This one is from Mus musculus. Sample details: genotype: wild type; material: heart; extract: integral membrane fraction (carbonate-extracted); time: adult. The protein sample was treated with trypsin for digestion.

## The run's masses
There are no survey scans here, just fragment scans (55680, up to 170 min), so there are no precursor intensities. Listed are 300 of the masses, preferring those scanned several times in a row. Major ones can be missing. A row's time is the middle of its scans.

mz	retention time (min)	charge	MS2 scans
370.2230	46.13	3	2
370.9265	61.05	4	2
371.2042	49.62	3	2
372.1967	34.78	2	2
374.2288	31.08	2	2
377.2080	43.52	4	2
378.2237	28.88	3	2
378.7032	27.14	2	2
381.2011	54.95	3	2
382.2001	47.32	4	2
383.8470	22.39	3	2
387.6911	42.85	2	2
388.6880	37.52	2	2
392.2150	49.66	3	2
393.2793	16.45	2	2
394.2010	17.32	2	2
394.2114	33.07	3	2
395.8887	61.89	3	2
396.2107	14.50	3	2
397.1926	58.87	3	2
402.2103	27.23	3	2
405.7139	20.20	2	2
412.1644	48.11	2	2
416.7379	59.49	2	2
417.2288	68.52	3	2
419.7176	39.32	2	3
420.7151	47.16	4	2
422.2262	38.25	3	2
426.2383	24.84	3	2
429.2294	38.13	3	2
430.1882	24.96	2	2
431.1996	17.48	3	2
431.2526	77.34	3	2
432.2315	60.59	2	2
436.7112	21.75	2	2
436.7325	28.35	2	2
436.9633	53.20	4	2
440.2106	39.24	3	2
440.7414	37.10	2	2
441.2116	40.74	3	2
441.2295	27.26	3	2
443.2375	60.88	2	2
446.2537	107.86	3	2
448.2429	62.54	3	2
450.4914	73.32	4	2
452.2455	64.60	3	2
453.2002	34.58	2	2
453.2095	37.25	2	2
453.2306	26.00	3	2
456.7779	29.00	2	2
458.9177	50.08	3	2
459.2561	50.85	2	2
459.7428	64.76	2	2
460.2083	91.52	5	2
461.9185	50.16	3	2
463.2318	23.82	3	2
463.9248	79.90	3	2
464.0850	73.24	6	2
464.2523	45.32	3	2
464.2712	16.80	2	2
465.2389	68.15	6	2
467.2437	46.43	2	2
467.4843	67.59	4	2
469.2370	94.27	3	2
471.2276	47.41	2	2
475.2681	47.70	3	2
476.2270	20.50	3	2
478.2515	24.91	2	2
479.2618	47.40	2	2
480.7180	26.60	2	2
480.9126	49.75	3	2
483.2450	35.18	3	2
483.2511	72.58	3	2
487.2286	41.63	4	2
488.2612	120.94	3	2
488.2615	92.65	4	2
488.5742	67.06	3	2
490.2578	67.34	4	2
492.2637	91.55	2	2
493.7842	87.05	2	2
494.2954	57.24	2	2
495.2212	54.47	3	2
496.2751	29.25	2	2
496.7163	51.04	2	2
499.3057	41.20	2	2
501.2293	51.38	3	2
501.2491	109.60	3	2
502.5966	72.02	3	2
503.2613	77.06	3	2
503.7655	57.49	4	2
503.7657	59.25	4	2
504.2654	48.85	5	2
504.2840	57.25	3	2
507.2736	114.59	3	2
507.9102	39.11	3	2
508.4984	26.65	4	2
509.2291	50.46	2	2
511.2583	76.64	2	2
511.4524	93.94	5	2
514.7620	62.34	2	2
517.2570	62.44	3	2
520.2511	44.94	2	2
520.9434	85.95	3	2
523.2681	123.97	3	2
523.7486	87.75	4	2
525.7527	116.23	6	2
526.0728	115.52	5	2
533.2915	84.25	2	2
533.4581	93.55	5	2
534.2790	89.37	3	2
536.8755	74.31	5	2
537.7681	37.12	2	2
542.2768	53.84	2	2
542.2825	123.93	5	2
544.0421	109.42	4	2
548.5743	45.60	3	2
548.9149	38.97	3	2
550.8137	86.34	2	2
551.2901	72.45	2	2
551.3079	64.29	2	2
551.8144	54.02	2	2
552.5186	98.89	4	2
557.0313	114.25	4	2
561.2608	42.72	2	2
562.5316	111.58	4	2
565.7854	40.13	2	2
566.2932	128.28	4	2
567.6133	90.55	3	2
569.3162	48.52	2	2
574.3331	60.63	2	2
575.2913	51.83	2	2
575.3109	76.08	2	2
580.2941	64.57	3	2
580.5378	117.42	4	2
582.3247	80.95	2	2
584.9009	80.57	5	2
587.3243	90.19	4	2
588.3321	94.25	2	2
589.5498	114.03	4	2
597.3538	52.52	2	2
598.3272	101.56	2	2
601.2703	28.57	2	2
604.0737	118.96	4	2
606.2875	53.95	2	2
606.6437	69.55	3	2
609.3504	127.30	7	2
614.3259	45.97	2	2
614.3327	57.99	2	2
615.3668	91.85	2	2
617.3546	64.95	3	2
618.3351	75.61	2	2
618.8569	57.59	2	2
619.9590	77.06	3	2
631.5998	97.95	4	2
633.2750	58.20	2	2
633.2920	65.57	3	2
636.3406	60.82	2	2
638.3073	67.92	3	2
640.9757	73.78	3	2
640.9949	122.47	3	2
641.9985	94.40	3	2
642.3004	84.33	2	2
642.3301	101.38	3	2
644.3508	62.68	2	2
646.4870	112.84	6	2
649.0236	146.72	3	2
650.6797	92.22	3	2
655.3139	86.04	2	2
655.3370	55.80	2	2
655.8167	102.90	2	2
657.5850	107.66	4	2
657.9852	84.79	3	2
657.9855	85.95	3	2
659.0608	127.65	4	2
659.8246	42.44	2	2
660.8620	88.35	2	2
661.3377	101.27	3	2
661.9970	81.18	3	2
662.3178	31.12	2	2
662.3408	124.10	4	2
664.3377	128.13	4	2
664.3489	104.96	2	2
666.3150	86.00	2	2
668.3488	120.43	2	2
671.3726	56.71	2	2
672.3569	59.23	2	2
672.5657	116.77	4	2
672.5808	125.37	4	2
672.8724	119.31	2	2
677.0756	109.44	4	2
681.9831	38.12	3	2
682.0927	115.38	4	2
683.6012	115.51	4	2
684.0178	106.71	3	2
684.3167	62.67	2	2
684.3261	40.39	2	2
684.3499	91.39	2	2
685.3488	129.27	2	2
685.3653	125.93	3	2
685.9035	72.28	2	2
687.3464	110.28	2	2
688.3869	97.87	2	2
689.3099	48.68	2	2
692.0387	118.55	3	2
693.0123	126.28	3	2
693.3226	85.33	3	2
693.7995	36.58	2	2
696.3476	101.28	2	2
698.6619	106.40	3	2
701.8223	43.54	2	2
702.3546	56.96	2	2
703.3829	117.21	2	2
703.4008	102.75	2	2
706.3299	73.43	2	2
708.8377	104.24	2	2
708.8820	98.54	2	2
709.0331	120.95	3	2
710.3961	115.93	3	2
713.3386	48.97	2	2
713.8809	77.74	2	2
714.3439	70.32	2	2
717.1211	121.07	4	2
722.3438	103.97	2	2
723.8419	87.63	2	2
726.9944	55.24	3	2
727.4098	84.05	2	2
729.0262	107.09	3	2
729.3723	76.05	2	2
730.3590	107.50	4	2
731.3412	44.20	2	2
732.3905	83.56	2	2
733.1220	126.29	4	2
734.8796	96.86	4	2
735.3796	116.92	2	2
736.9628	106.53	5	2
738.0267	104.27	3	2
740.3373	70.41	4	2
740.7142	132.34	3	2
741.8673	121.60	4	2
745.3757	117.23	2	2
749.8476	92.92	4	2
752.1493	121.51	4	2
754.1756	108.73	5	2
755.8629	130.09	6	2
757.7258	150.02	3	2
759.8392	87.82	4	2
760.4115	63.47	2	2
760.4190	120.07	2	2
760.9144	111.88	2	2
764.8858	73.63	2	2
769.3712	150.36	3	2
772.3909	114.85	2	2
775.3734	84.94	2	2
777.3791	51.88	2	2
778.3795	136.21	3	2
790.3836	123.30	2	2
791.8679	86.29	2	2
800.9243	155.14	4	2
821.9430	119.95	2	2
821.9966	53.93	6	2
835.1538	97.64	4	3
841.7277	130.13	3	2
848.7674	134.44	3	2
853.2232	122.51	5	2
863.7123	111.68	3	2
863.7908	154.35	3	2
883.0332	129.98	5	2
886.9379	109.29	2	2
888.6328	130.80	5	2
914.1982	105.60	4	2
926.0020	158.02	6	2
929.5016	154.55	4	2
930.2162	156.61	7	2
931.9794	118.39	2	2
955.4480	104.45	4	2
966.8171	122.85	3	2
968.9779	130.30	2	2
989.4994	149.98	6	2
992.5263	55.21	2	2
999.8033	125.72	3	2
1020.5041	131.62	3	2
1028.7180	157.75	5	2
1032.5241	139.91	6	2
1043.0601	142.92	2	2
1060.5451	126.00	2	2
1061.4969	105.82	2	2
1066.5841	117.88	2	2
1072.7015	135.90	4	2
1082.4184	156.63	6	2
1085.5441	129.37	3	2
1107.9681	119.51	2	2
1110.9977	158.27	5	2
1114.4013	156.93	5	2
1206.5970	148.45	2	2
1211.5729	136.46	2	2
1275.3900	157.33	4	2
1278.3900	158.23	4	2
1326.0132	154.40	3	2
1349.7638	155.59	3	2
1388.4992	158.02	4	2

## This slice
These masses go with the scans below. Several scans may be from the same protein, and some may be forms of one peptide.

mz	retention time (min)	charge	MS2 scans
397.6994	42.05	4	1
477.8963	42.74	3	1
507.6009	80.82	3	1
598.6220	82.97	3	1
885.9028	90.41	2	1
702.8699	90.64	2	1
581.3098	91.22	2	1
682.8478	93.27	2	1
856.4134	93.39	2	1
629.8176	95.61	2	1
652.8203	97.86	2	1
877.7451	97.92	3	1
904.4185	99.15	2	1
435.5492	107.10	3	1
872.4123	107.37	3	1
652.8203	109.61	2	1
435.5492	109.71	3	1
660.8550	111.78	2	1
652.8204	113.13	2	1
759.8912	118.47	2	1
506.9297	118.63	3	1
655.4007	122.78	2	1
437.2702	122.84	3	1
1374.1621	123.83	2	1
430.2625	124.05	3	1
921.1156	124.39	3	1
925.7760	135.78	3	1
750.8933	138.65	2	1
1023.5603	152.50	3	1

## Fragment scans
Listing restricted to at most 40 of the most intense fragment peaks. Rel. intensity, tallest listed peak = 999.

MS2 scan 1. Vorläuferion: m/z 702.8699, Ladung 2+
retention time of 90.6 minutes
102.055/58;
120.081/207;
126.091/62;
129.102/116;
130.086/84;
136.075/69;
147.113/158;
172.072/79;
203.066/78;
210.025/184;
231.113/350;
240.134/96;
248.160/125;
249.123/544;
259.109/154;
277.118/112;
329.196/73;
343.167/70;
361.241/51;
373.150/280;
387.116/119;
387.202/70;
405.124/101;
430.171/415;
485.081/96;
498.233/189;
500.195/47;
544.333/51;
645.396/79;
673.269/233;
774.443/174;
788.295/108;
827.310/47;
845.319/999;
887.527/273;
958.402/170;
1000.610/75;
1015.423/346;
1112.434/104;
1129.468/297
Fragment matches: 102.055 -> E immonium; 129.102 -> y1-H2O; 130.086 -> y1-NH3; 147.113 -> y1; 203.066 -> b2; 387.116 -> b4-H2O; 405.124 -> b4; 500.195 -> b5-H2O; 645.396 -> y5; 774.443 -> y6; 887.527 -> y7; 1000.610 -> y8
Plausible peptides:
- DSDSILETLQRK, secure

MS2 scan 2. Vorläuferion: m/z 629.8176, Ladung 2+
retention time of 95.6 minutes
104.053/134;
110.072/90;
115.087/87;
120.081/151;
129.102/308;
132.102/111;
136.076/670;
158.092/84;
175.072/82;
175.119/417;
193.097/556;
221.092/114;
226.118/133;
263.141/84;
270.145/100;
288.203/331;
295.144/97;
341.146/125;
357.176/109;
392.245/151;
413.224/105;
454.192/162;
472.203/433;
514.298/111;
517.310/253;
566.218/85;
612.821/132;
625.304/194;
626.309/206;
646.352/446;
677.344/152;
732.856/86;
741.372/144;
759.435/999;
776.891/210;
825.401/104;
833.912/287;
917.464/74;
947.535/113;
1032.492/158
Fragment matches: 158.092 -> y1-NH3; 175.119 -> y1; 517.310 -> y4; 646.352 -> y5; 759.435 -> y6
Plausible peptides:
- D(-18.01)SDSILETLQR, outside chance
- DSD(-18.01)SILETLQR, outside chance
- DS(-18.01)DSILETLQR, outside chance
Positional isomers that this scan does not fully resolve.

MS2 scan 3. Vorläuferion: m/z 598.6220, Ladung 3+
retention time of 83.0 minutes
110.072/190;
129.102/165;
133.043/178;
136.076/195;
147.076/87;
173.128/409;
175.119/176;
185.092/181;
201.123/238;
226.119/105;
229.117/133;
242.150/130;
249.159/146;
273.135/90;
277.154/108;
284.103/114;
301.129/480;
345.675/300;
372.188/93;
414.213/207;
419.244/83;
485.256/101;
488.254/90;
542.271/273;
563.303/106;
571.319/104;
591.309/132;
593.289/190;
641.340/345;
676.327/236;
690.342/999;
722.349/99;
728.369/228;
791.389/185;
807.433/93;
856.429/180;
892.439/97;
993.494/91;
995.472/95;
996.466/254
Fragment matches: 110.072 -> H immonium; 133.043 -> C(cam) immonium; 136.076 -> Y immonium; 175.119 -> y1; 242.150 -> internal IQ; 273.135 -> a2; 301.129 -> b2; 345.675 -> y5++; 414.213 -> b3; 419.244 -> y3; 542.271 -> b4; 593.289 -> y4; 641.340 -> b5; 690.342 -> y5; 791.389 -> y6; 892.439 -> y7; 993.494 -> y8
Plausible peptides:
- YHIQVC(+57.02)TTTPC(+71.04)MLR, probable

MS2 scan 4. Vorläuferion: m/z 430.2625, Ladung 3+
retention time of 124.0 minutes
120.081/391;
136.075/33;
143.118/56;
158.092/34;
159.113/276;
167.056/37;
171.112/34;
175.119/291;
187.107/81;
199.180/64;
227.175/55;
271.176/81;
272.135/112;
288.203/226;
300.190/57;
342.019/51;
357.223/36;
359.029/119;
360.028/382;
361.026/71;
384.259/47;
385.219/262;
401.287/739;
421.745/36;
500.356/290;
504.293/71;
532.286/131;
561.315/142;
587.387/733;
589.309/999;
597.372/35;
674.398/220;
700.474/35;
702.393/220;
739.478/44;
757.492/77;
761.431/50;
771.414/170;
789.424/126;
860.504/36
Fragment matches: 120.081 -> F immonium; 143.118 -> internal GL-CO; 158.092 -> y1-NH3; 159.113 -> internal SV-CO; 171.112 -> internal GL; 175.119 -> y1; 187.107 -> internal SV; 199.180 -> internal LI-CO; 227.175 -> internal LI; 271.176 -> y2-NH3; 272.135 -> b2; 288.203 -> y2; 300.190 -> internal LSV; 357.223 -> a3; 384.259 -> y3-NH3; 385.219 -> b3; 401.287 -> y3; 500.356 -> y4; 504.293 -> a4; 532.286 -> b4; 561.315 -> a5; 587.387 -> y5; 589.309 -> b5; 674.398 -> a6; 700.474 -> y6; 702.393 -> b6; 739.478 -> y7-H2O; 757.492 -> y7; 761.431 -> a7; 771.414 -> b7-H2O; 789.424 -> b7
Plausible peptides:
- RDLFGLSVLIR, secure

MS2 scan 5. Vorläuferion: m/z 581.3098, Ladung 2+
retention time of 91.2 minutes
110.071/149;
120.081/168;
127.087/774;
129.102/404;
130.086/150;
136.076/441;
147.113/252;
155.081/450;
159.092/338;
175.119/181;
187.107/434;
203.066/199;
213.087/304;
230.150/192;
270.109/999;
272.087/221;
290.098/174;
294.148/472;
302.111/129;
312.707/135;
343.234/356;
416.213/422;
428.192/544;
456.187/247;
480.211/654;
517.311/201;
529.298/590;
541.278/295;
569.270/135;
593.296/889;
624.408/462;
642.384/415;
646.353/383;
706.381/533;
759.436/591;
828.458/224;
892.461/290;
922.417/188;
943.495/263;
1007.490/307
Fragment matches: 175.119 -> y1; 203.066 -> b2; 272.087 -> b3-H2O; 290.098 -> b3; 517.311 -> y4; 646.353 -> y5; 759.436 -> y6
Plausible peptides:
- SDSILETLQR, probable

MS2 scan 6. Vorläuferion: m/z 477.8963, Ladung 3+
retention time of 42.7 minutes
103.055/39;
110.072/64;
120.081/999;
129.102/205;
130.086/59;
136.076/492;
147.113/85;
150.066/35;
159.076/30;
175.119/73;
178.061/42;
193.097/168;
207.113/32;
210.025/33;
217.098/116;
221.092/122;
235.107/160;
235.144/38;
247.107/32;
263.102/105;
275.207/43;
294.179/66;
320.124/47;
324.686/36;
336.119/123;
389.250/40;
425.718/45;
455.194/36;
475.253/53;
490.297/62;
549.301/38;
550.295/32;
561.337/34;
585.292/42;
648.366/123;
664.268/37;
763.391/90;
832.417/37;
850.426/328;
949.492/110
Fragment matches: 120.081 -> F immonium; 129.102 -> y1-H2O; 130.086 -> y1-NH3; 136.076 -> Y immonium; 147.113 -> y1; 159.076 -> internal SA; 193.097 -> internal GY-CO; 221.092 -> internal GY; 235.107 -> a2; 263.102 -> b2; 275.207 -> y2; 320.124 -> b3; 324.686 -> y6++; 336.119 -> internal DGY; 389.250 -> y3; 425.718 -> y8++; 475.253 -> y9++; 490.297 -> y4; 561.337 -> y5; 585.292 -> y11++; 648.366 -> y6; 763.391 -> y7; 832.417 -> y8-H2O; 850.426 -> y8; 949.492 -> y9
Plausible peptides:
- FDGYVSDSATNKK, secure

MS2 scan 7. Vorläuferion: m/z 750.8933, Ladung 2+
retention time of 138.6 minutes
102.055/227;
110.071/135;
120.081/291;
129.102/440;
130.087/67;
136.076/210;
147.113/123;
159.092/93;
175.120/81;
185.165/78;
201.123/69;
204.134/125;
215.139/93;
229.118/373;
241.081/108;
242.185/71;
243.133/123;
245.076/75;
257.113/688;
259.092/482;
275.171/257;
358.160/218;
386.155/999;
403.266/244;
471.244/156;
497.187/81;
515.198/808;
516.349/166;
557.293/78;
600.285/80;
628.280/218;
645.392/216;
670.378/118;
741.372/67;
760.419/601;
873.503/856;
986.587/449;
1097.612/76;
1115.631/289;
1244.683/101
Fragment matches: 102.055 -> E immonium; 129.102 -> y1-H2O; 130.087 -> y1-NH3; 147.113 -> y1; 204.134 -> y2; 215.139 -> internal IE-CO; 229.118 -> a2; 241.081 -> internal EE-H2O; 242.185 -> internal LK; 243.133 -> internal IE; 245.076 -> internal DE; 257.113 -> b2; 259.092 -> internal EE; 275.171 -> y3; 358.160 -> a3; 386.155 -> b3; 403.266 -> y4; 471.244 -> internal EIID; 497.187 -> b4-H2O; 515.198 -> b4; 516.349 -> y5; 600.285 -> a5; 628.280 -> b5; 645.392 -> y6; 670.378 -> y12-H2O++; 741.372 -> b6; 760.419 -> y7; 873.503 -> y8; 986.587 -> y9; 1097.612 -> y10-H2O; 1115.631 -> y10; 1244.683 -> y11
Plausible peptides:
- (+27.99)-DIEEIIDELKAGK, probable

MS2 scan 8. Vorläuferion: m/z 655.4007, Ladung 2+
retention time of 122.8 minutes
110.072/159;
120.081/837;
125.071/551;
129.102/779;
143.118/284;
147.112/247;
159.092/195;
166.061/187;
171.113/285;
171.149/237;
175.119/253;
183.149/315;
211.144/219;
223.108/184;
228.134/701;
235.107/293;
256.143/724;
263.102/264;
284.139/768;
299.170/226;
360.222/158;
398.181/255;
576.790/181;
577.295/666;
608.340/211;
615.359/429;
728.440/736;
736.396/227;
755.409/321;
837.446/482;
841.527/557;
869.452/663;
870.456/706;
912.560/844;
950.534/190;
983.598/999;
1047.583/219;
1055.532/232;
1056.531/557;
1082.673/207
Fragment matches: 175.119 -> y1; 228.134 -> b3; 615.359 -> y5; 728.440 -> y6; 841.527 -> y7; 912.560 -> y8; 983.598 -> y9; 1082.673 -> y10
Plausible peptides:
- AGVVAALLNVNLR, secure
Likely interfering peptide: DFPLTGYVELR (2+, m/z 655.34): 263.102 -> b2; 736.396 -> y6; 837.446 -> y7; 950.534 -> y8; 1047.583 -> y9

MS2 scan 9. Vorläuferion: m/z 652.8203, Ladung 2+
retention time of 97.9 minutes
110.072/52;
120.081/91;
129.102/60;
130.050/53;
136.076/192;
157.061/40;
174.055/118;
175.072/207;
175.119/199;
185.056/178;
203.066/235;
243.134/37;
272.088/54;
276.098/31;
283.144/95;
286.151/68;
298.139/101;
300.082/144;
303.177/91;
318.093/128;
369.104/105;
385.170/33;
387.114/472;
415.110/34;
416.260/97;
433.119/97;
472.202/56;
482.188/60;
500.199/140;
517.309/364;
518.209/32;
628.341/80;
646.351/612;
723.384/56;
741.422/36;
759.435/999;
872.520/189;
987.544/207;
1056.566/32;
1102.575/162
Relative to scan 5, this peptide measures about 143.02 Da heavier. Shared peaks include scan 5's y1, y4, y5 and y6. Shifted by that mass: that scan's b3 to 433.119 (b4 here).
Fragment matches: 175.072 -> a2; 175.119 -> y1; 185.056 -> b2-H2O; 203.066 -> b2; 243.134 -> internal LE; 286.151 -> y2-NH3; 300.082 -> b3-H2O; 303.177 -> y2; 318.093 -> b3; 415.110 -> b4-H2O; 416.260 -> y3; 433.119 -> b4; 517.309 -> y4; 628.341 -> y5-H2O; 646.351 -> y5; 741.422 -> y6-H2O; 759.435 -> y6; 872.520 -> y7; 987.544 -> y8; 1102.575 -> y9
Plausible peptides:
- DSDS(+27.99)ILETLQR, probable

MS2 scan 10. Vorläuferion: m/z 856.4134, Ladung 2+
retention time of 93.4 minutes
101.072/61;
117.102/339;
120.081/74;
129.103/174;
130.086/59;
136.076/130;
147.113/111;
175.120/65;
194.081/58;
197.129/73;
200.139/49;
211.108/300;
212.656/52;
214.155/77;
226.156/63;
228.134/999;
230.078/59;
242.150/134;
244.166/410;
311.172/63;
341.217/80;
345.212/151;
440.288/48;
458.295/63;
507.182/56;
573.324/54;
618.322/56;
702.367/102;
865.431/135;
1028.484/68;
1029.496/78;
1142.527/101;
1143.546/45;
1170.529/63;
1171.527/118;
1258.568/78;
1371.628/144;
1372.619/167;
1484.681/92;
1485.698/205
Fragment matches: 101.072 -> Q immonium; 129.103 -> y1-H2O; 130.086 -> y1-NH3; 136.076 -> Y immonium; 147.113 -> y1; 200.139 -> a2; 211.108 -> b2-NH3; 214.155 -> internal QI-CO; 226.156 -> y2-H2O; 228.134 -> b2; 230.078 -> internal ND; 242.150 -> internal QI; 244.166 -> y2; 341.217 -> b3; 345.212 -> y3; 440.288 -> y4-H2O; 458.295 -> y4; 507.182 -> internal NDNY; 573.324 -> y5; 702.367 -> y6; 865.431 -> y7; 1028.484 -> y8; 1029.496 -> y8 isotope; 1142.527 -> y9; 1484.681 -> y12
Plausible peptides:
- VQINDNYYEDLTPK, secure

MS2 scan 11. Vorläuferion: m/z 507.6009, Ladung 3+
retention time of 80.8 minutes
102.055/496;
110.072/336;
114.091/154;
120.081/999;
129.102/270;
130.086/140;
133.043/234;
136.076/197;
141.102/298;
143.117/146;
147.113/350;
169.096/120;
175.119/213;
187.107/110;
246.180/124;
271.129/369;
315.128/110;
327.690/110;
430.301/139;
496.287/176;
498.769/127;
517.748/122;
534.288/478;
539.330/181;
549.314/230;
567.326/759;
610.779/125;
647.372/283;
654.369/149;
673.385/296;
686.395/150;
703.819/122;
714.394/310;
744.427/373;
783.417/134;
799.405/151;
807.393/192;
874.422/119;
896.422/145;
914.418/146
Fragment matches: 102.055 -> E immonium; 120.081 -> F immonium; 129.102 -> y1-H2O; 130.086 -> y1-NH3; 133.043 -> C(cam) immonium; 147.113 -> y1; 496.287 -> b4; 534.288 -> y6; 539.330 -> a5; 549.314 -> b5-H2O; 567.326 -> b5; 647.372 -> y7; 686.395 -> a6; 714.394 -> b6; 874.422 -> b7
Plausible peptides:
- REPLAFC(+57.02)LGTSAAK, probable

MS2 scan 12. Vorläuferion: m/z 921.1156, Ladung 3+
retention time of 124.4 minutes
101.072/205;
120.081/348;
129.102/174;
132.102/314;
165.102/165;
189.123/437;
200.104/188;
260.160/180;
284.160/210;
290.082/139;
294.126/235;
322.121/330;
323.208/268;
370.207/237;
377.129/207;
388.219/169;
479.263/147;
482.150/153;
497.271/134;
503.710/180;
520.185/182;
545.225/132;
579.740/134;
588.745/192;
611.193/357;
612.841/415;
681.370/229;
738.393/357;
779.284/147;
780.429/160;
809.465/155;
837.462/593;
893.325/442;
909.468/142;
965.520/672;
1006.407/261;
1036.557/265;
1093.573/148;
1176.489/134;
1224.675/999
Fragment matches: 101.072 -> Q immonium; 120.081 -> F immonium; 132.102 -> y1; 189.123 -> y2; 200.104 -> internal QA; 260.160 -> y3; 290.082 -> internal C(+57.02)E; 294.126 -> a2; 322.121 -> b2; 323.208 -> internal PPK; 370.207 -> y4-H2O; 388.219 -> y4; 482.150 -> b3; 497.271 -> internal PAGGLT; 611.193 -> b4; 612.841 -> y13++; 779.284 -> b6; 893.325 -> b8; 1006.407 -> b9; 1176.489 -> b11-H2O; 1224.675 -> y13
Plausible peptides:
- FC(+71.04)C(+57.02)EPAGGLTSLTEPPKGPGFGVQAGL, uncertain

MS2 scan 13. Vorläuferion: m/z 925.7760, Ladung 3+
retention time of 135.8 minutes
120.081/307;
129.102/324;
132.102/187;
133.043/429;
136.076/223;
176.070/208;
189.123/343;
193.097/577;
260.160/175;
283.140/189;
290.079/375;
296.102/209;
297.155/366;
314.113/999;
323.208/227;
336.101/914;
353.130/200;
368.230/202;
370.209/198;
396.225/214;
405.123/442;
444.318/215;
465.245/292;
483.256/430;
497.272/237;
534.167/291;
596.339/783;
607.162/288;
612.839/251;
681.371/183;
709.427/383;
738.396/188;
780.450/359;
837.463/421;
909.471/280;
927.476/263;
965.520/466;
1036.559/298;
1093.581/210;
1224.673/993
Fragment matches: 120.081 -> F immonium; 132.102 -> y1; 133.043 -> C(cam) immonium; 176.070 -> b1; 189.123 -> y2; 260.160 -> y3; 283.140 -> internal PAGG; 323.208 -> internal PPK; 336.101 -> b2; 370.209 -> y4-H2O; 396.225 -> internal PAGGL; 497.272 -> internal PAGGLT; 607.162 -> b4-H2O; 612.839 -> y13++; 1224.673 -> y13
Plausible peptides:
- (+27.99)-FC(+57.02)C(+57.02)EPAGGLTSLTEPPKGPGFGVQAGL, outside chance

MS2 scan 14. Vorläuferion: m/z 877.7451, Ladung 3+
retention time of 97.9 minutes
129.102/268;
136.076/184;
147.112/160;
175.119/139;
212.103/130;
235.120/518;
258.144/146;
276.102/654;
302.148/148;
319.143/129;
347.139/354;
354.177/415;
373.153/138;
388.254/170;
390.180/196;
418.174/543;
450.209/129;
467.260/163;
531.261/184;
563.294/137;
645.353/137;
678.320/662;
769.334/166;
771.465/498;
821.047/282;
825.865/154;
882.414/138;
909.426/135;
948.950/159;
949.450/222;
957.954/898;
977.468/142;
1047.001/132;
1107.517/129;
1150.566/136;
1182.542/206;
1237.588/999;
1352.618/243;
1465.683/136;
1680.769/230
Fragment matches: 129.102 -> y1-H2O; 136.076 -> Y immonium; 147.112 -> y1; 212.103 -> b3-CH4SO; 235.120 -> internal PH; 258.144 -> y2-NH3; 276.102 -> b3; 319.143 -> a4; 347.139 -> b4; 354.177 -> b5-CH4SO; 388.254 -> y3; 390.180 -> a5; 418.174 -> b5; 450.209 -> internal PHSQ; 467.260 -> b6-CH4SO; 531.261 -> b6; 563.294 -> internal PHSQL; 645.353 -> y5; 678.320 -> internal PHSQLD; 909.426 -> y15++; 948.950 -> y16-H2O++; 949.450 -> y16-NH3++; 957.954 -> y16++; 1107.517 -> y19++; 1237.588 -> y10; 1352.618 -> y11; 1465.683 -> y12; 1680.769 -> y14
Plausible peptides:
- AGM(+15.99)AAIADPHSQLDPNSMYQELQK, secure

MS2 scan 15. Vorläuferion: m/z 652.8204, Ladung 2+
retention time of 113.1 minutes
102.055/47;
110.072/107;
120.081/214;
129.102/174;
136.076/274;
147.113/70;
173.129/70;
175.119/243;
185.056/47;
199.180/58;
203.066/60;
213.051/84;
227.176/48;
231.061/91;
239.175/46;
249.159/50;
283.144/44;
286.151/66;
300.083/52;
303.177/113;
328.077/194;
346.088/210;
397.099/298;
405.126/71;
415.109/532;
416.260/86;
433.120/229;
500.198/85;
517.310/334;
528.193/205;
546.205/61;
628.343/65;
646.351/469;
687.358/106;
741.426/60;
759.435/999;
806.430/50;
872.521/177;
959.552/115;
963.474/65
The same precursor as scan 9, but 15 min later. A modification may sit on another residue here, which would move the fragments between the two sites. Recurring here: that scan's b4, y1, y2, y3, y4, y5, y6 and y7.
Fragment matches: 102.055 -> E immonium; 175.119 -> y1; 199.180 -> internal IL-CO; 203.066 -> a2; 213.051 -> b2-H2O; 227.176 -> internal IL; 231.061 -> b2; 286.151 -> y2-NH3; 303.177 -> y2; 328.077 -> b3-H2O; 346.088 -> b3; 405.126 -> a4; 415.109 -> b4-H2O; 416.260 -> y3; 433.120 -> b4; 517.310 -> y4; 528.193 -> b5-H2O; 546.205 -> b5; 628.343 -> y5-H2O; 646.351 -> y5; 741.426 -> y6-H2O; 759.435 -> y6; 872.521 -> y7; 959.552 -> y8
Plausible peptides:
- (+27.99)-DSDSILETLQR, probable
- DS(+27.99)DSILETLQR, outside chance
Positional isomers that this scan does not fully resolve.

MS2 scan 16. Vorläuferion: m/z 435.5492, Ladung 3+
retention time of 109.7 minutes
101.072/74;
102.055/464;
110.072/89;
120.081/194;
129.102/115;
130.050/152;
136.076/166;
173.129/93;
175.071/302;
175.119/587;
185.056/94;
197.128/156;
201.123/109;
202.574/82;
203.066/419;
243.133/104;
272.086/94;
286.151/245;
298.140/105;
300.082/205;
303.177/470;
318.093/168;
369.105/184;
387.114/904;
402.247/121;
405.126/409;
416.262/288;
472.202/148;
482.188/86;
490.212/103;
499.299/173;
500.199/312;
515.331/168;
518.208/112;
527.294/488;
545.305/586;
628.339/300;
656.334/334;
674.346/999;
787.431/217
The same neutral mass as scan 9, in a different charge state, but 12 min later. A modification may sit on another residue here, which would move the fragments between the two sites. The peaks in common include scan 9's b2, b3, y1, y2 and y3.
Fragment matches: 101.072 -> Q immonium; 102.055 -> E immonium; 173.129 -> internal SI-CO; 175.071 -> a2; 175.119 -> y1; 185.056 -> b2-H2O; 201.123 -> internal SI; 203.066 -> b2; 243.133 -> internal LE; 286.151 -> y2-NH3; 300.082 -> b3-H2O; 303.177 -> y2; 318.093 -> b3; 387.114 -> b4-H2O; 405.126 -> b4; 416.262 -> y3; 490.212 -> a5; 500.199 -> b5-H2O; 518.208 -> b5; 527.294 -> y4-H2O; 545.305 -> y4; 656.334 -> y5-H2O; 674.346 -> y5; 787.431 -> y6
Plausible peptides:
- DSDSILET(+27.99)LQR, probable

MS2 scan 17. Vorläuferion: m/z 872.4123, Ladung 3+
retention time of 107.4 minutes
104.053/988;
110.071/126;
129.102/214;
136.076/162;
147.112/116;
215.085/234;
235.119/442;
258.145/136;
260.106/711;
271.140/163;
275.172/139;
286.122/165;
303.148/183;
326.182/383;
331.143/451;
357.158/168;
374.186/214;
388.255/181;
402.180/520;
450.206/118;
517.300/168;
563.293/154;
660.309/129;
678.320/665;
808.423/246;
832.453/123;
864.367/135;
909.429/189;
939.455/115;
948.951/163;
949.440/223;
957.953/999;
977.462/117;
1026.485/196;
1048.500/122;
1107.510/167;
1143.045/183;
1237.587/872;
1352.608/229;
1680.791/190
Compared with scan 14, the neutral mass is about 16.00 Da lighter. Shared peaks include scan 14's y1, y3, y10, y11, y14, y15++ and y16++. Shifted by that mass: that scan's b3 to 260.106, b4 to 331.143, b5 to 402.180.
Fragment matches: 104.053 -> M immonium; 110.071 -> H immonium; 129.102 -> y1-H2O; 136.076 -> Y immonium; 147.112 -> y1; 235.119 -> internal PH; 258.145 -> y2-NH3; 260.106 -> b3; 275.172 -> y2; 303.148 -> a4; 331.143 -> b4; 374.186 -> a5; 388.255 -> y3; 402.180 -> b5; 450.206 -> internal PHSQ; 517.300 -> y4; 563.293 -> internal PHSQL; 678.320 -> internal PHSQLD; 808.423 -> y6; 909.429 -> y15++; 939.455 -> y7; 948.951 -> y16-H2O++; 949.440 -> y16-NH3++; 957.953 -> y16++; 1026.485 -> y8; 1143.045 -> y20++; 1237.587 -> y10; 1352.608 -> y11; 1680.791 -> y14
Plausible peptides:
- AGMAAIADPHSQLDPNSMYQELQK, secure

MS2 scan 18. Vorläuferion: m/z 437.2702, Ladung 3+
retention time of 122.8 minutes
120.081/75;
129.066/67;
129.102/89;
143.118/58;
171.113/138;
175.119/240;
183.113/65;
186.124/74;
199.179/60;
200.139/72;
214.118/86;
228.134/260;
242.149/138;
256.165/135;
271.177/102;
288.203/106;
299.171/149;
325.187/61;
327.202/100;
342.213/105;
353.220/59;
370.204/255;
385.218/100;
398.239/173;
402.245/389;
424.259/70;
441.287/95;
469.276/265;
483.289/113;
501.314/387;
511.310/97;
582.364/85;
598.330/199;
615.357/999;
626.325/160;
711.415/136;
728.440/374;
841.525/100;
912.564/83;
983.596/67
Same neutral mass as scan 8, in a different charge state and at about the same time. Shared peaks include scan 8's b3, y1, y5, y6, y7, y8 and y9.
Fragment matches: 129.066 -> b2; 143.118 -> internal VA-CO; 171.113 -> internal VA; 175.119 -> y1; 186.124 -> internal NV-CO; 200.139 -> a3; 214.118 -> internal NV; 228.134 -> b3; 242.149 -> internal VAA; 256.165 -> internal GVV; 271.177 -> y2-NH3; 288.203 -> y2; 327.202 -> b4; 385.218 -> y3-NH3; 398.239 -> b5; 402.245 -> y3; 469.276 -> b6; 501.314 -> y4; 582.364 -> b7; 598.330 -> y5-NH3; 615.357 -> y5; 711.415 -> y6-NH3; 728.440 -> y6; 841.525 -> y7; 912.564 -> y8; 983.596 -> y9
Plausible peptides:
- AGVVAALLNVNLR, secure

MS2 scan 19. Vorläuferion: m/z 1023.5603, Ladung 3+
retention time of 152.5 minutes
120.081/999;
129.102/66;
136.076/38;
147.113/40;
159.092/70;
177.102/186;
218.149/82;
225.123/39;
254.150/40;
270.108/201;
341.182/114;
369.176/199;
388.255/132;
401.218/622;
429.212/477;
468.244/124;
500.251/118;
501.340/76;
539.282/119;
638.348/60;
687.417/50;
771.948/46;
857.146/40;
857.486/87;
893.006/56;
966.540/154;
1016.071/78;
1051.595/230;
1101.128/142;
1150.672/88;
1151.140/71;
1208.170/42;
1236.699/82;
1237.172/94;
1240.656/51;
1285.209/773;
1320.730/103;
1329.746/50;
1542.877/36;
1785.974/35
Fragment matches: 120.081 -> F immonium; 129.102 -> y1-H2O; 147.113 -> y1; 159.092 -> W immonium; 218.149 -> y2; 225.123 -> b2; 254.150 -> a3; 270.108 -> internal PGD; 369.176 -> internal PGDV; 388.255 -> y4; 401.218 -> a4; 429.212 -> b4; 468.244 -> internal PGDVV; 500.251 -> b5; 501.340 -> y5; 539.282 -> internal PGDVVA; 687.417 -> y6; 771.948 -> y14++; 893.006 -> y16++; 966.540 -> y17++; 1016.071 -> y18++; 1051.595 -> y19++; 1101.128 -> y20++; 1150.672 -> y21++; 1208.170 -> y22++; 1236.699 -> y23++; 1285.209 -> y24++; 1320.730 -> y25++; 1329.746 -> y12; 1542.877 -> y14
Plausible peptides:
- (-17.03)-QLGFAPGDVVAVFLEGRPEFVGLWLGLAK, secure

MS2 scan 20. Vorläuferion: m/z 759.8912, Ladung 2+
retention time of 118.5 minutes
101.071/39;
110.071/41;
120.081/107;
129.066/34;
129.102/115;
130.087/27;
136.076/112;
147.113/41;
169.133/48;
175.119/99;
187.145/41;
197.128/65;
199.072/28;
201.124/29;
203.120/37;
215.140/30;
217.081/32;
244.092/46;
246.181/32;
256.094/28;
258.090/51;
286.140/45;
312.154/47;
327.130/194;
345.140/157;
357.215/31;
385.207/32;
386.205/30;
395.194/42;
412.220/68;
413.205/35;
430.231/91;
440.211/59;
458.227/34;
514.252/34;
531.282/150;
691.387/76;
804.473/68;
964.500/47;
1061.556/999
Fragment matches: 101.071 -> a2; 120.081 -> F immonium; 129.066 -> b2; 175.119 -> y1; 187.145 -> internal TI-CO; 197.128 -> internal TI-H2O; 199.072 -> internal DT-H2O; 215.140 -> internal TI; 217.081 -> internal DT; 244.092 -> b3; 258.090 -> internal PC(+57.02); 327.130 -> b4-H2O; 345.140 -> b4; 430.231 -> a5; 440.211 -> b5-H2O; 458.227 -> b5; 531.282 -> y9++; 691.387 -> y6; 804.473 -> y7; 964.500 -> y8; 1061.556 -> y9
Plausible peptides:
- AGDTIPC(+57.02)IFQAVAR, secure

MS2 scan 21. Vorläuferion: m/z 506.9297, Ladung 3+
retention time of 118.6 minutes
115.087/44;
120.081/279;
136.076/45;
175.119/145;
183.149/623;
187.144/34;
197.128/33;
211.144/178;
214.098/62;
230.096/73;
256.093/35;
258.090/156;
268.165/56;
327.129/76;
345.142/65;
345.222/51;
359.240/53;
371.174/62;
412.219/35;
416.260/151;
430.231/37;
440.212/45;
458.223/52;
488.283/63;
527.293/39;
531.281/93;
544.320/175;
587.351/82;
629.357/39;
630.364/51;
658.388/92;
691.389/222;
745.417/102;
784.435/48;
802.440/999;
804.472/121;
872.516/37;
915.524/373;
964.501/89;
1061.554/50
Same neutral mass as scan 20, in a different charge state and at about the same time. The peaks in common include that scan's b4, b5, y1, y6, y7, y8, y9 and y9++.
Fragment matches: 120.081 -> F immonium; 175.119 -> y1; 327.129 -> b4-H2O; 345.142 -> b4; 345.222 -> y3; 371.174 -> internal IPC(+57.02); 416.260 -> y4; 430.231 -> a5; 440.212 -> b5-H2O; 458.223 -> b5; 527.293 -> y5-NH3; 531.281 -> y9++; 544.320 -> y5; 691.389 -> y6; 804.472 -> y7; 964.501 -> y8; 1061.554 -> y9
Plausible peptides:
- AGDTIPC(+57.02)IFQAVAR, secure

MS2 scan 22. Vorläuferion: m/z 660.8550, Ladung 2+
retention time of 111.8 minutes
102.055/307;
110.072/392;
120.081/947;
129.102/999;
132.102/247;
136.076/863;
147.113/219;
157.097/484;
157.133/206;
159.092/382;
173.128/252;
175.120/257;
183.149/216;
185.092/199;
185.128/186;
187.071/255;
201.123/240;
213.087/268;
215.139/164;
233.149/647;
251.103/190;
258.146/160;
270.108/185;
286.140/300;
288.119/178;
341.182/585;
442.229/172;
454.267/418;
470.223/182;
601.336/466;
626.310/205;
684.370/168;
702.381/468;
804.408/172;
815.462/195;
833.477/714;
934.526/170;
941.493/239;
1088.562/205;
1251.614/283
Fragment matches: 102.055 -> E immonium; 120.081 -> F immonium; 129.102 -> a2; 132.102 -> y1; 157.097 -> b2; 185.092 -> internal PD-CO; 187.071 -> internal GE; 213.087 -> internal PD; 215.139 -> y2-H2O; 233.149 -> y2; 258.146 -> a3; 270.108 -> internal GET-H2O; 286.140 -> b3; 288.119 -> internal GET; 341.182 -> internal PDK; 442.229 -> internal TPDK; 454.267 -> internal PDKL; 470.223 -> b5-H2O; 601.336 -> internal PDKLF; 702.381 -> internal PDKLFT; 815.462 -> y7-H2O; 833.477 -> y7; 934.526 -> y8; 941.493 -> b9; 1088.562 -> b10
Plausible peptides:
- VGETTPDKLFTL, secure

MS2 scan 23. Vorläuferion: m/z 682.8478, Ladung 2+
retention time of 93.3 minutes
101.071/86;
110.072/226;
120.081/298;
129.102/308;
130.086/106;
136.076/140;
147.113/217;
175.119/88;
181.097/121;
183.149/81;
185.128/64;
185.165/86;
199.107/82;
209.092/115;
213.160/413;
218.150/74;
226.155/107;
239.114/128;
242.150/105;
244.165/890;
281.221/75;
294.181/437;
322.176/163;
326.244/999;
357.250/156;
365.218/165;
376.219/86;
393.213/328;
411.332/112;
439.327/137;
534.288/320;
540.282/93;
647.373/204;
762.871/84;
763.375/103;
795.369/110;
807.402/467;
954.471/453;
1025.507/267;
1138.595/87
Compared with scan 11, this peptide measures about 156.10 Da lighter. Recurring here: scan 11's y1, y6 and y7.
Fragment matches: 120.081 -> F immonium; 129.102 -> y1-H2O; 130.086 -> y1-NH3; 147.113 -> y1; 199.107 -> a2; 209.092 -> b2-H2O; 218.150 -> y2; 322.176 -> b3-H2O; 376.219 -> y4; 393.213 -> b4-H2O; 534.288 -> y6; 540.282 -> b5-H2O; 647.373 -> y7; 807.402 -> y8; 954.471 -> y9; 1025.507 -> y10; 1138.595 -> y11
Plausible peptides:
- EPLAFC(+57.02)LGTSAAK, secure

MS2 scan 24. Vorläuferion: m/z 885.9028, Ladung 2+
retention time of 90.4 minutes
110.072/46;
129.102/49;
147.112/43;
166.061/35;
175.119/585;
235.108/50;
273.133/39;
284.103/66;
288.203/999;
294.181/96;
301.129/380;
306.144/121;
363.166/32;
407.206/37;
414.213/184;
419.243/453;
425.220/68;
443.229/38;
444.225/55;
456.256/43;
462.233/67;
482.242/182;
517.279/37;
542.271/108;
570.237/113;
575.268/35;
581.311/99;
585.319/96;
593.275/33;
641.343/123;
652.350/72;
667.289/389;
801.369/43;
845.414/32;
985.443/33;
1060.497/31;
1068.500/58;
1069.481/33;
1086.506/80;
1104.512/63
Against scan 3, the neutral mass is about 23.05 Da lighter. Recurring here: that scan's b2, b3, b4, b5, y1 and y3. Shifted by that mass: scan 3's y4 to 570.237, y5 to 667.289.
Fragment matches: 110.072 -> H immonium; 175.119 -> y1; 273.133 -> a2; 288.203 -> y2; 301.129 -> b2; 414.213 -> b3; 419.243 -> y3; 542.271 -> b4; 570.237 -> y4; 641.343 -> b5; 667.289 -> y5; 801.369 -> b6; 1086.506 -> b9-H2O; 1104.512 -> b9
Plausible peptides:
- YHIQVC(+57.02)TTTPC(+47.98)MLR, probable

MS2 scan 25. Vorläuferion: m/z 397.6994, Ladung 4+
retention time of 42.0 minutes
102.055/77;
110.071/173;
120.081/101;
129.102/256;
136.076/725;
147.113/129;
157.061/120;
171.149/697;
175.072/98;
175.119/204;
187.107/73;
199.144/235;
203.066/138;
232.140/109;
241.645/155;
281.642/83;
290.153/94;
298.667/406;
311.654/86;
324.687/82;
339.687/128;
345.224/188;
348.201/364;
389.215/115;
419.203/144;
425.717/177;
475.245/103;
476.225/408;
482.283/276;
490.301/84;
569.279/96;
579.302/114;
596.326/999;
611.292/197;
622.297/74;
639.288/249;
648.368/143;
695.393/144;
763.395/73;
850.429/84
Relative to scan 6, the neutral mass is about 156.10 Da heavier. Recurring here: that scan's y1, y4, y6, y6++, y7, y8, y8++ and y9++. Moved by the same mass: that scan's b2 to 419.203 (b3 here), b3 to 476.225 (b4 here).
Fragment matches: 120.081 -> F immonium; 129.102 -> y1-H2O; 136.076 -> Y immonium; 147.113 -> y1; 324.687 -> y6++; 419.203 -> b3; 425.717 -> y8++; 475.245 -> y9++; 476.225 -> b4; 490.301 -> y4; 611.292 -> a5; 639.288 -> b5; 648.368 -> y6; 763.395 -> y7; 850.429 -> y8
Plausible peptides:
- RFDGYVSDSATNKK, secure

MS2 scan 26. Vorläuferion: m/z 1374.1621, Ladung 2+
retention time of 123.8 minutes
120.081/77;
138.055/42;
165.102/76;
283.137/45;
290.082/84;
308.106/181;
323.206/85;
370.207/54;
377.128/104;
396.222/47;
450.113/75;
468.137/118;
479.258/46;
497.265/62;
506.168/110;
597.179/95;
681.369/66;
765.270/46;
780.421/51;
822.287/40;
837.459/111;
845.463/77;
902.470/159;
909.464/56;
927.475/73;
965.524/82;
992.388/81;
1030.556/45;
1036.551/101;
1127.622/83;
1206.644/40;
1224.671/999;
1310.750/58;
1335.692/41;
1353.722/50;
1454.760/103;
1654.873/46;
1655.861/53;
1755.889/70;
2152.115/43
Fragment matches: 120.081 -> F immonium; 283.137 -> internal PAGG; 290.082 -> internal C(+57.02)E; 308.106 -> b2; 323.206 -> internal PPK; 370.207 -> y4-H2O; 396.222 -> internal PAGGL; 450.113 -> internal C(+57.02)C(+57.02)E; 468.137 -> b3; 597.179 -> b4; 765.270 -> b6; 822.287 -> b7; 902.470 -> y10; 992.388 -> b9; 1030.556 -> y11; 1127.622 -> y12; 1224.671 -> y13; 1335.692 -> y14-H2O; 1353.722 -> y14; 1454.760 -> y15; 1654.873 -> y17
Plausible peptides:
- FC(+57.02)C(+57.02)EPAGGLTSLTEPPKGPGFGVQAGL, secure

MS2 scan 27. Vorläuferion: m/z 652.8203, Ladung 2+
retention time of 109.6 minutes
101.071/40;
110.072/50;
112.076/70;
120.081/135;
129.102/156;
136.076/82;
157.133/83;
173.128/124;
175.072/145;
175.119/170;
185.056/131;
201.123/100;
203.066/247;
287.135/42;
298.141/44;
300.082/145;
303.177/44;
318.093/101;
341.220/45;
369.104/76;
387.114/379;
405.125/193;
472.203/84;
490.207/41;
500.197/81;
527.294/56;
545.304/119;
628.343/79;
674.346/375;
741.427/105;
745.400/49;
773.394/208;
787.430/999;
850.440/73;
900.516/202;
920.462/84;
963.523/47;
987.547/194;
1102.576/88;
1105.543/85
Same precursor as scan 9, but 12 min later. A modification may sit on another residue here, which would move the fragments between the two sites. Shared peaks include scan 9's b2, b3, y1, y2, y8 and y9.
Fragment matches: 101.071 -> Q immonium; 173.128 -> internal SI-CO; 175.072 -> a2; 175.119 -> y1; 185.056 -> b2-H2O; 201.123 -> internal SI; 203.066 -> b2; 300.082 -> b3-H2O; 303.177 -> y2; 318.093 -> b3; 387.114 -> b4-H2O; 405.125 -> b4; 500.197 -> b5-H2O; 527.294 -> y4-H2O; 545.304 -> y4; 674.346 -> y5; 787.430 -> y6; 900.516 -> y7; 987.547 -> y8; 1102.576 -> y9
Plausible peptides:
- DSDSILET(+27.99)LQR, probable

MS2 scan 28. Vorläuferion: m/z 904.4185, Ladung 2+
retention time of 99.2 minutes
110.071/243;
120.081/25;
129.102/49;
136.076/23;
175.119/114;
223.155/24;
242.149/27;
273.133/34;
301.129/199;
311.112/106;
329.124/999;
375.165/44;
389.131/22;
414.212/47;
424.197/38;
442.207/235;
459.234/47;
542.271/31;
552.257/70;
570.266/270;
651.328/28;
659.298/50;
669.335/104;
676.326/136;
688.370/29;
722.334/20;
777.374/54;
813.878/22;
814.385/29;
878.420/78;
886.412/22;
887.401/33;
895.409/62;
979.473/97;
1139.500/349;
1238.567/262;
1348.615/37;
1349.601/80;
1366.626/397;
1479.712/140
Fragment matches: 110.071 -> H immonium; 136.076 -> Y immonium; 175.119 -> y1; 242.149 -> internal IQ; 301.129 -> a2; 311.112 -> b2-H2O; 329.124 -> b2; 389.131 -> internal PC(+57.02)M; 414.212 -> a3; 424.197 -> b3-H2O; 442.207 -> b3; 542.271 -> a4; 552.257 -> b4-H2O; 570.266 -> b4; 651.328 -> b5-H2O; 659.298 -> y5-NH3; 669.335 -> b5; 676.326 -> y5; 777.374 -> y6; 878.420 -> y7; 895.409 -> prec-H2O++; 979.473 -> y8; 1139.500 -> y9; 1238.567 -> y10; 1348.615 -> y11-H2O; 1349.601 -> y11-NH3; 1366.626 -> y11; 1479.712 -> y12
Plausible peptides:
- (+27.99)-YHIQVC(+57.02)TTTPC(+57.02)MLR, probable

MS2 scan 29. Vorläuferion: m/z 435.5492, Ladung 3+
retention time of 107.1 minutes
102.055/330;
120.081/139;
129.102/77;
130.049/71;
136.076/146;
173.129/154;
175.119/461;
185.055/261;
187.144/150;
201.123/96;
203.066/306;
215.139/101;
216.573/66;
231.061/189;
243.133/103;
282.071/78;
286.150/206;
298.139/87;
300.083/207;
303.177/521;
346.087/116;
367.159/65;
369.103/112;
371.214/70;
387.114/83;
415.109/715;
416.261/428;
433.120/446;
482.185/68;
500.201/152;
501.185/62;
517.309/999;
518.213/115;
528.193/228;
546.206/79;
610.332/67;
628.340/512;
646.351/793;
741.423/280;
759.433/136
The same precursor as scan 16, but 3 min earlier. A modification may sit on another residue here, which would move the fragments between the two sites. Shared peaks include that scan's b2, y1, y2 and y3.
Fragment matches: 102.055 -> E immonium; 175.119 -> y1; 185.055 -> b2-H2O; 187.144 -> internal TL-CO; 203.066 -> b2; 215.139 -> internal TL; 231.061 -> internal DS(+27.99); 243.133 -> internal LE; 286.150 -> y2-NH3; 300.083 -> b3-H2O; 303.177 -> y2; 371.214 -> y6-H2O++; 415.109 -> b4-H2O; 416.261 -> y3; 433.120 -> b4; 517.309 -> y4; 518.213 -> a5; 528.193 -> b5-H2O; 546.206 -> b5; 628.340 -> y5-H2O; 646.351 -> y5; 741.423 -> y6-H2O; 759.433 -> y6
Plausible peptides:
- DSDS(+27.99)ILETLQR, uncertain
- (+27.99)-DSDSILETLQR, outside chance
- DS(+27.99)DSILETLQR, outside chance
Positional isomers that this scan does not fully resolve.

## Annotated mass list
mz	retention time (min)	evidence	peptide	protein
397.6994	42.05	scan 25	RFDGYVSDSATNKK	Slc27a1
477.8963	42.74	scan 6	FDGYVSDSATNKK	Slc27a1
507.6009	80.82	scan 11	REPLAFC(+57.02)LGTSAAK	Slc27a1
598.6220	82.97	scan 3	YHIQVC(+57.02)TTTPC(+71.04)MLR	Ndufv2
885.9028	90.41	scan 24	YHIQVC(+57.02)TTTPC(+47.98)MLR	Ndufv2
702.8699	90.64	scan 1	DSDSILETLQRK	Ndufv2
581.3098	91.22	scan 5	SDSILETLQR	Ndufv2
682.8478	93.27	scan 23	EPLAFC(+57.02)LGTSAAK	Slc27a1
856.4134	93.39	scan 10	VQINDNYYEDLTPK	Ndufv2
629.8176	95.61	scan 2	D(-18.01)SDSILETLQR (only a guess)	Ndufv2, if the peptide is right
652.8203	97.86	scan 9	DSDS(+27.99)ILETLQR	Ndufv2
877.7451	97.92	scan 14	AGM(+15.99)AAIADPHSQLDPNSMYQELQK	Slc27a1
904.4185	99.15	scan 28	(+27.99)-YHIQVC(+57.02)TTTPC(+57.02)MLR	Ndufv2
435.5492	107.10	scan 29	DSDS(+27.99)ILETLQR (site uncertain)	Ndufv2
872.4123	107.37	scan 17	AGMAAIADPHSQLDPNSMYQELQK	Slc27a1
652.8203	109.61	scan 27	DSDSILET(+27.99)LQR	Ndufv2
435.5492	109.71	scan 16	DSDSILET(+27.99)LQR	Ndufv2
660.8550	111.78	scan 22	VGETTPDKLFTL	Ndufv2
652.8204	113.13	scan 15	(+27.99)-DSDSILETLQR (site uncertain)	Ndufv2
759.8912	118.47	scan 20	AGDTIPC(+57.02)IFQAVAR	Slc27a1
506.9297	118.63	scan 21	AGDTIPC(+57.02)IFQAVAR	Slc27a1
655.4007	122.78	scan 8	AGVVAALLNVNLR	Slc27a1
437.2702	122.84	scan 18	AGVVAALLNVNLR	Slc27a1
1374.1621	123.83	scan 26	FC(+57.02)C(+57.02)EPAGGLTSLTEPPKGPGFGVQAGL	Ndufv2
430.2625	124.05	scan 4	RDLFGLSVLIR	Slc27a1
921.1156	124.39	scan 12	FC(+71.04)C(+57.02)EPAGGLTSLTEPPKGPGFGVQAGL (only a guess)	Ndufv2, if the peptide is right
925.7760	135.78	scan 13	(+27.99)-FC(+57.02)C(+57.02)EPAGGLTSLTEPPKGPGFGVQAGL (only a guess)	Ndufv2, if the peptide is right
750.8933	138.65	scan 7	(+27.99)-DIEEIIDELKAGK	Ndufv2
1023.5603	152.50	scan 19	(-17.03)-QLGFAPGDVVAVFLEGRPEFVGLWLGLAK	Slc27a1

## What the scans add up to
- Scans 1, 3, 5, 7, 9, 10, 15, 16, 22, 24, 26, 27, 28 and 29: 8 peptides of NADH dehydrogenase [ubiquinone] flavoprotein 2, mitochondrial (Ndufv2, Q9D6J6). These scans cover residues 129-154, 159-170, 185-211 and 222-248 of its 248 residues. Scans 2, 12 and 13 may belong here too.
- Scans 4, 6, 8, 11, 14, 17, 18, 19, 20, 21, 23 and 25: 9 peptides of Long-chain fatty acid transport protein 1 (Slc27a1, Q60714). These scans cover residues 53-63, 74-87, 122-177, 462-475 and 551-574 of its 646 residues.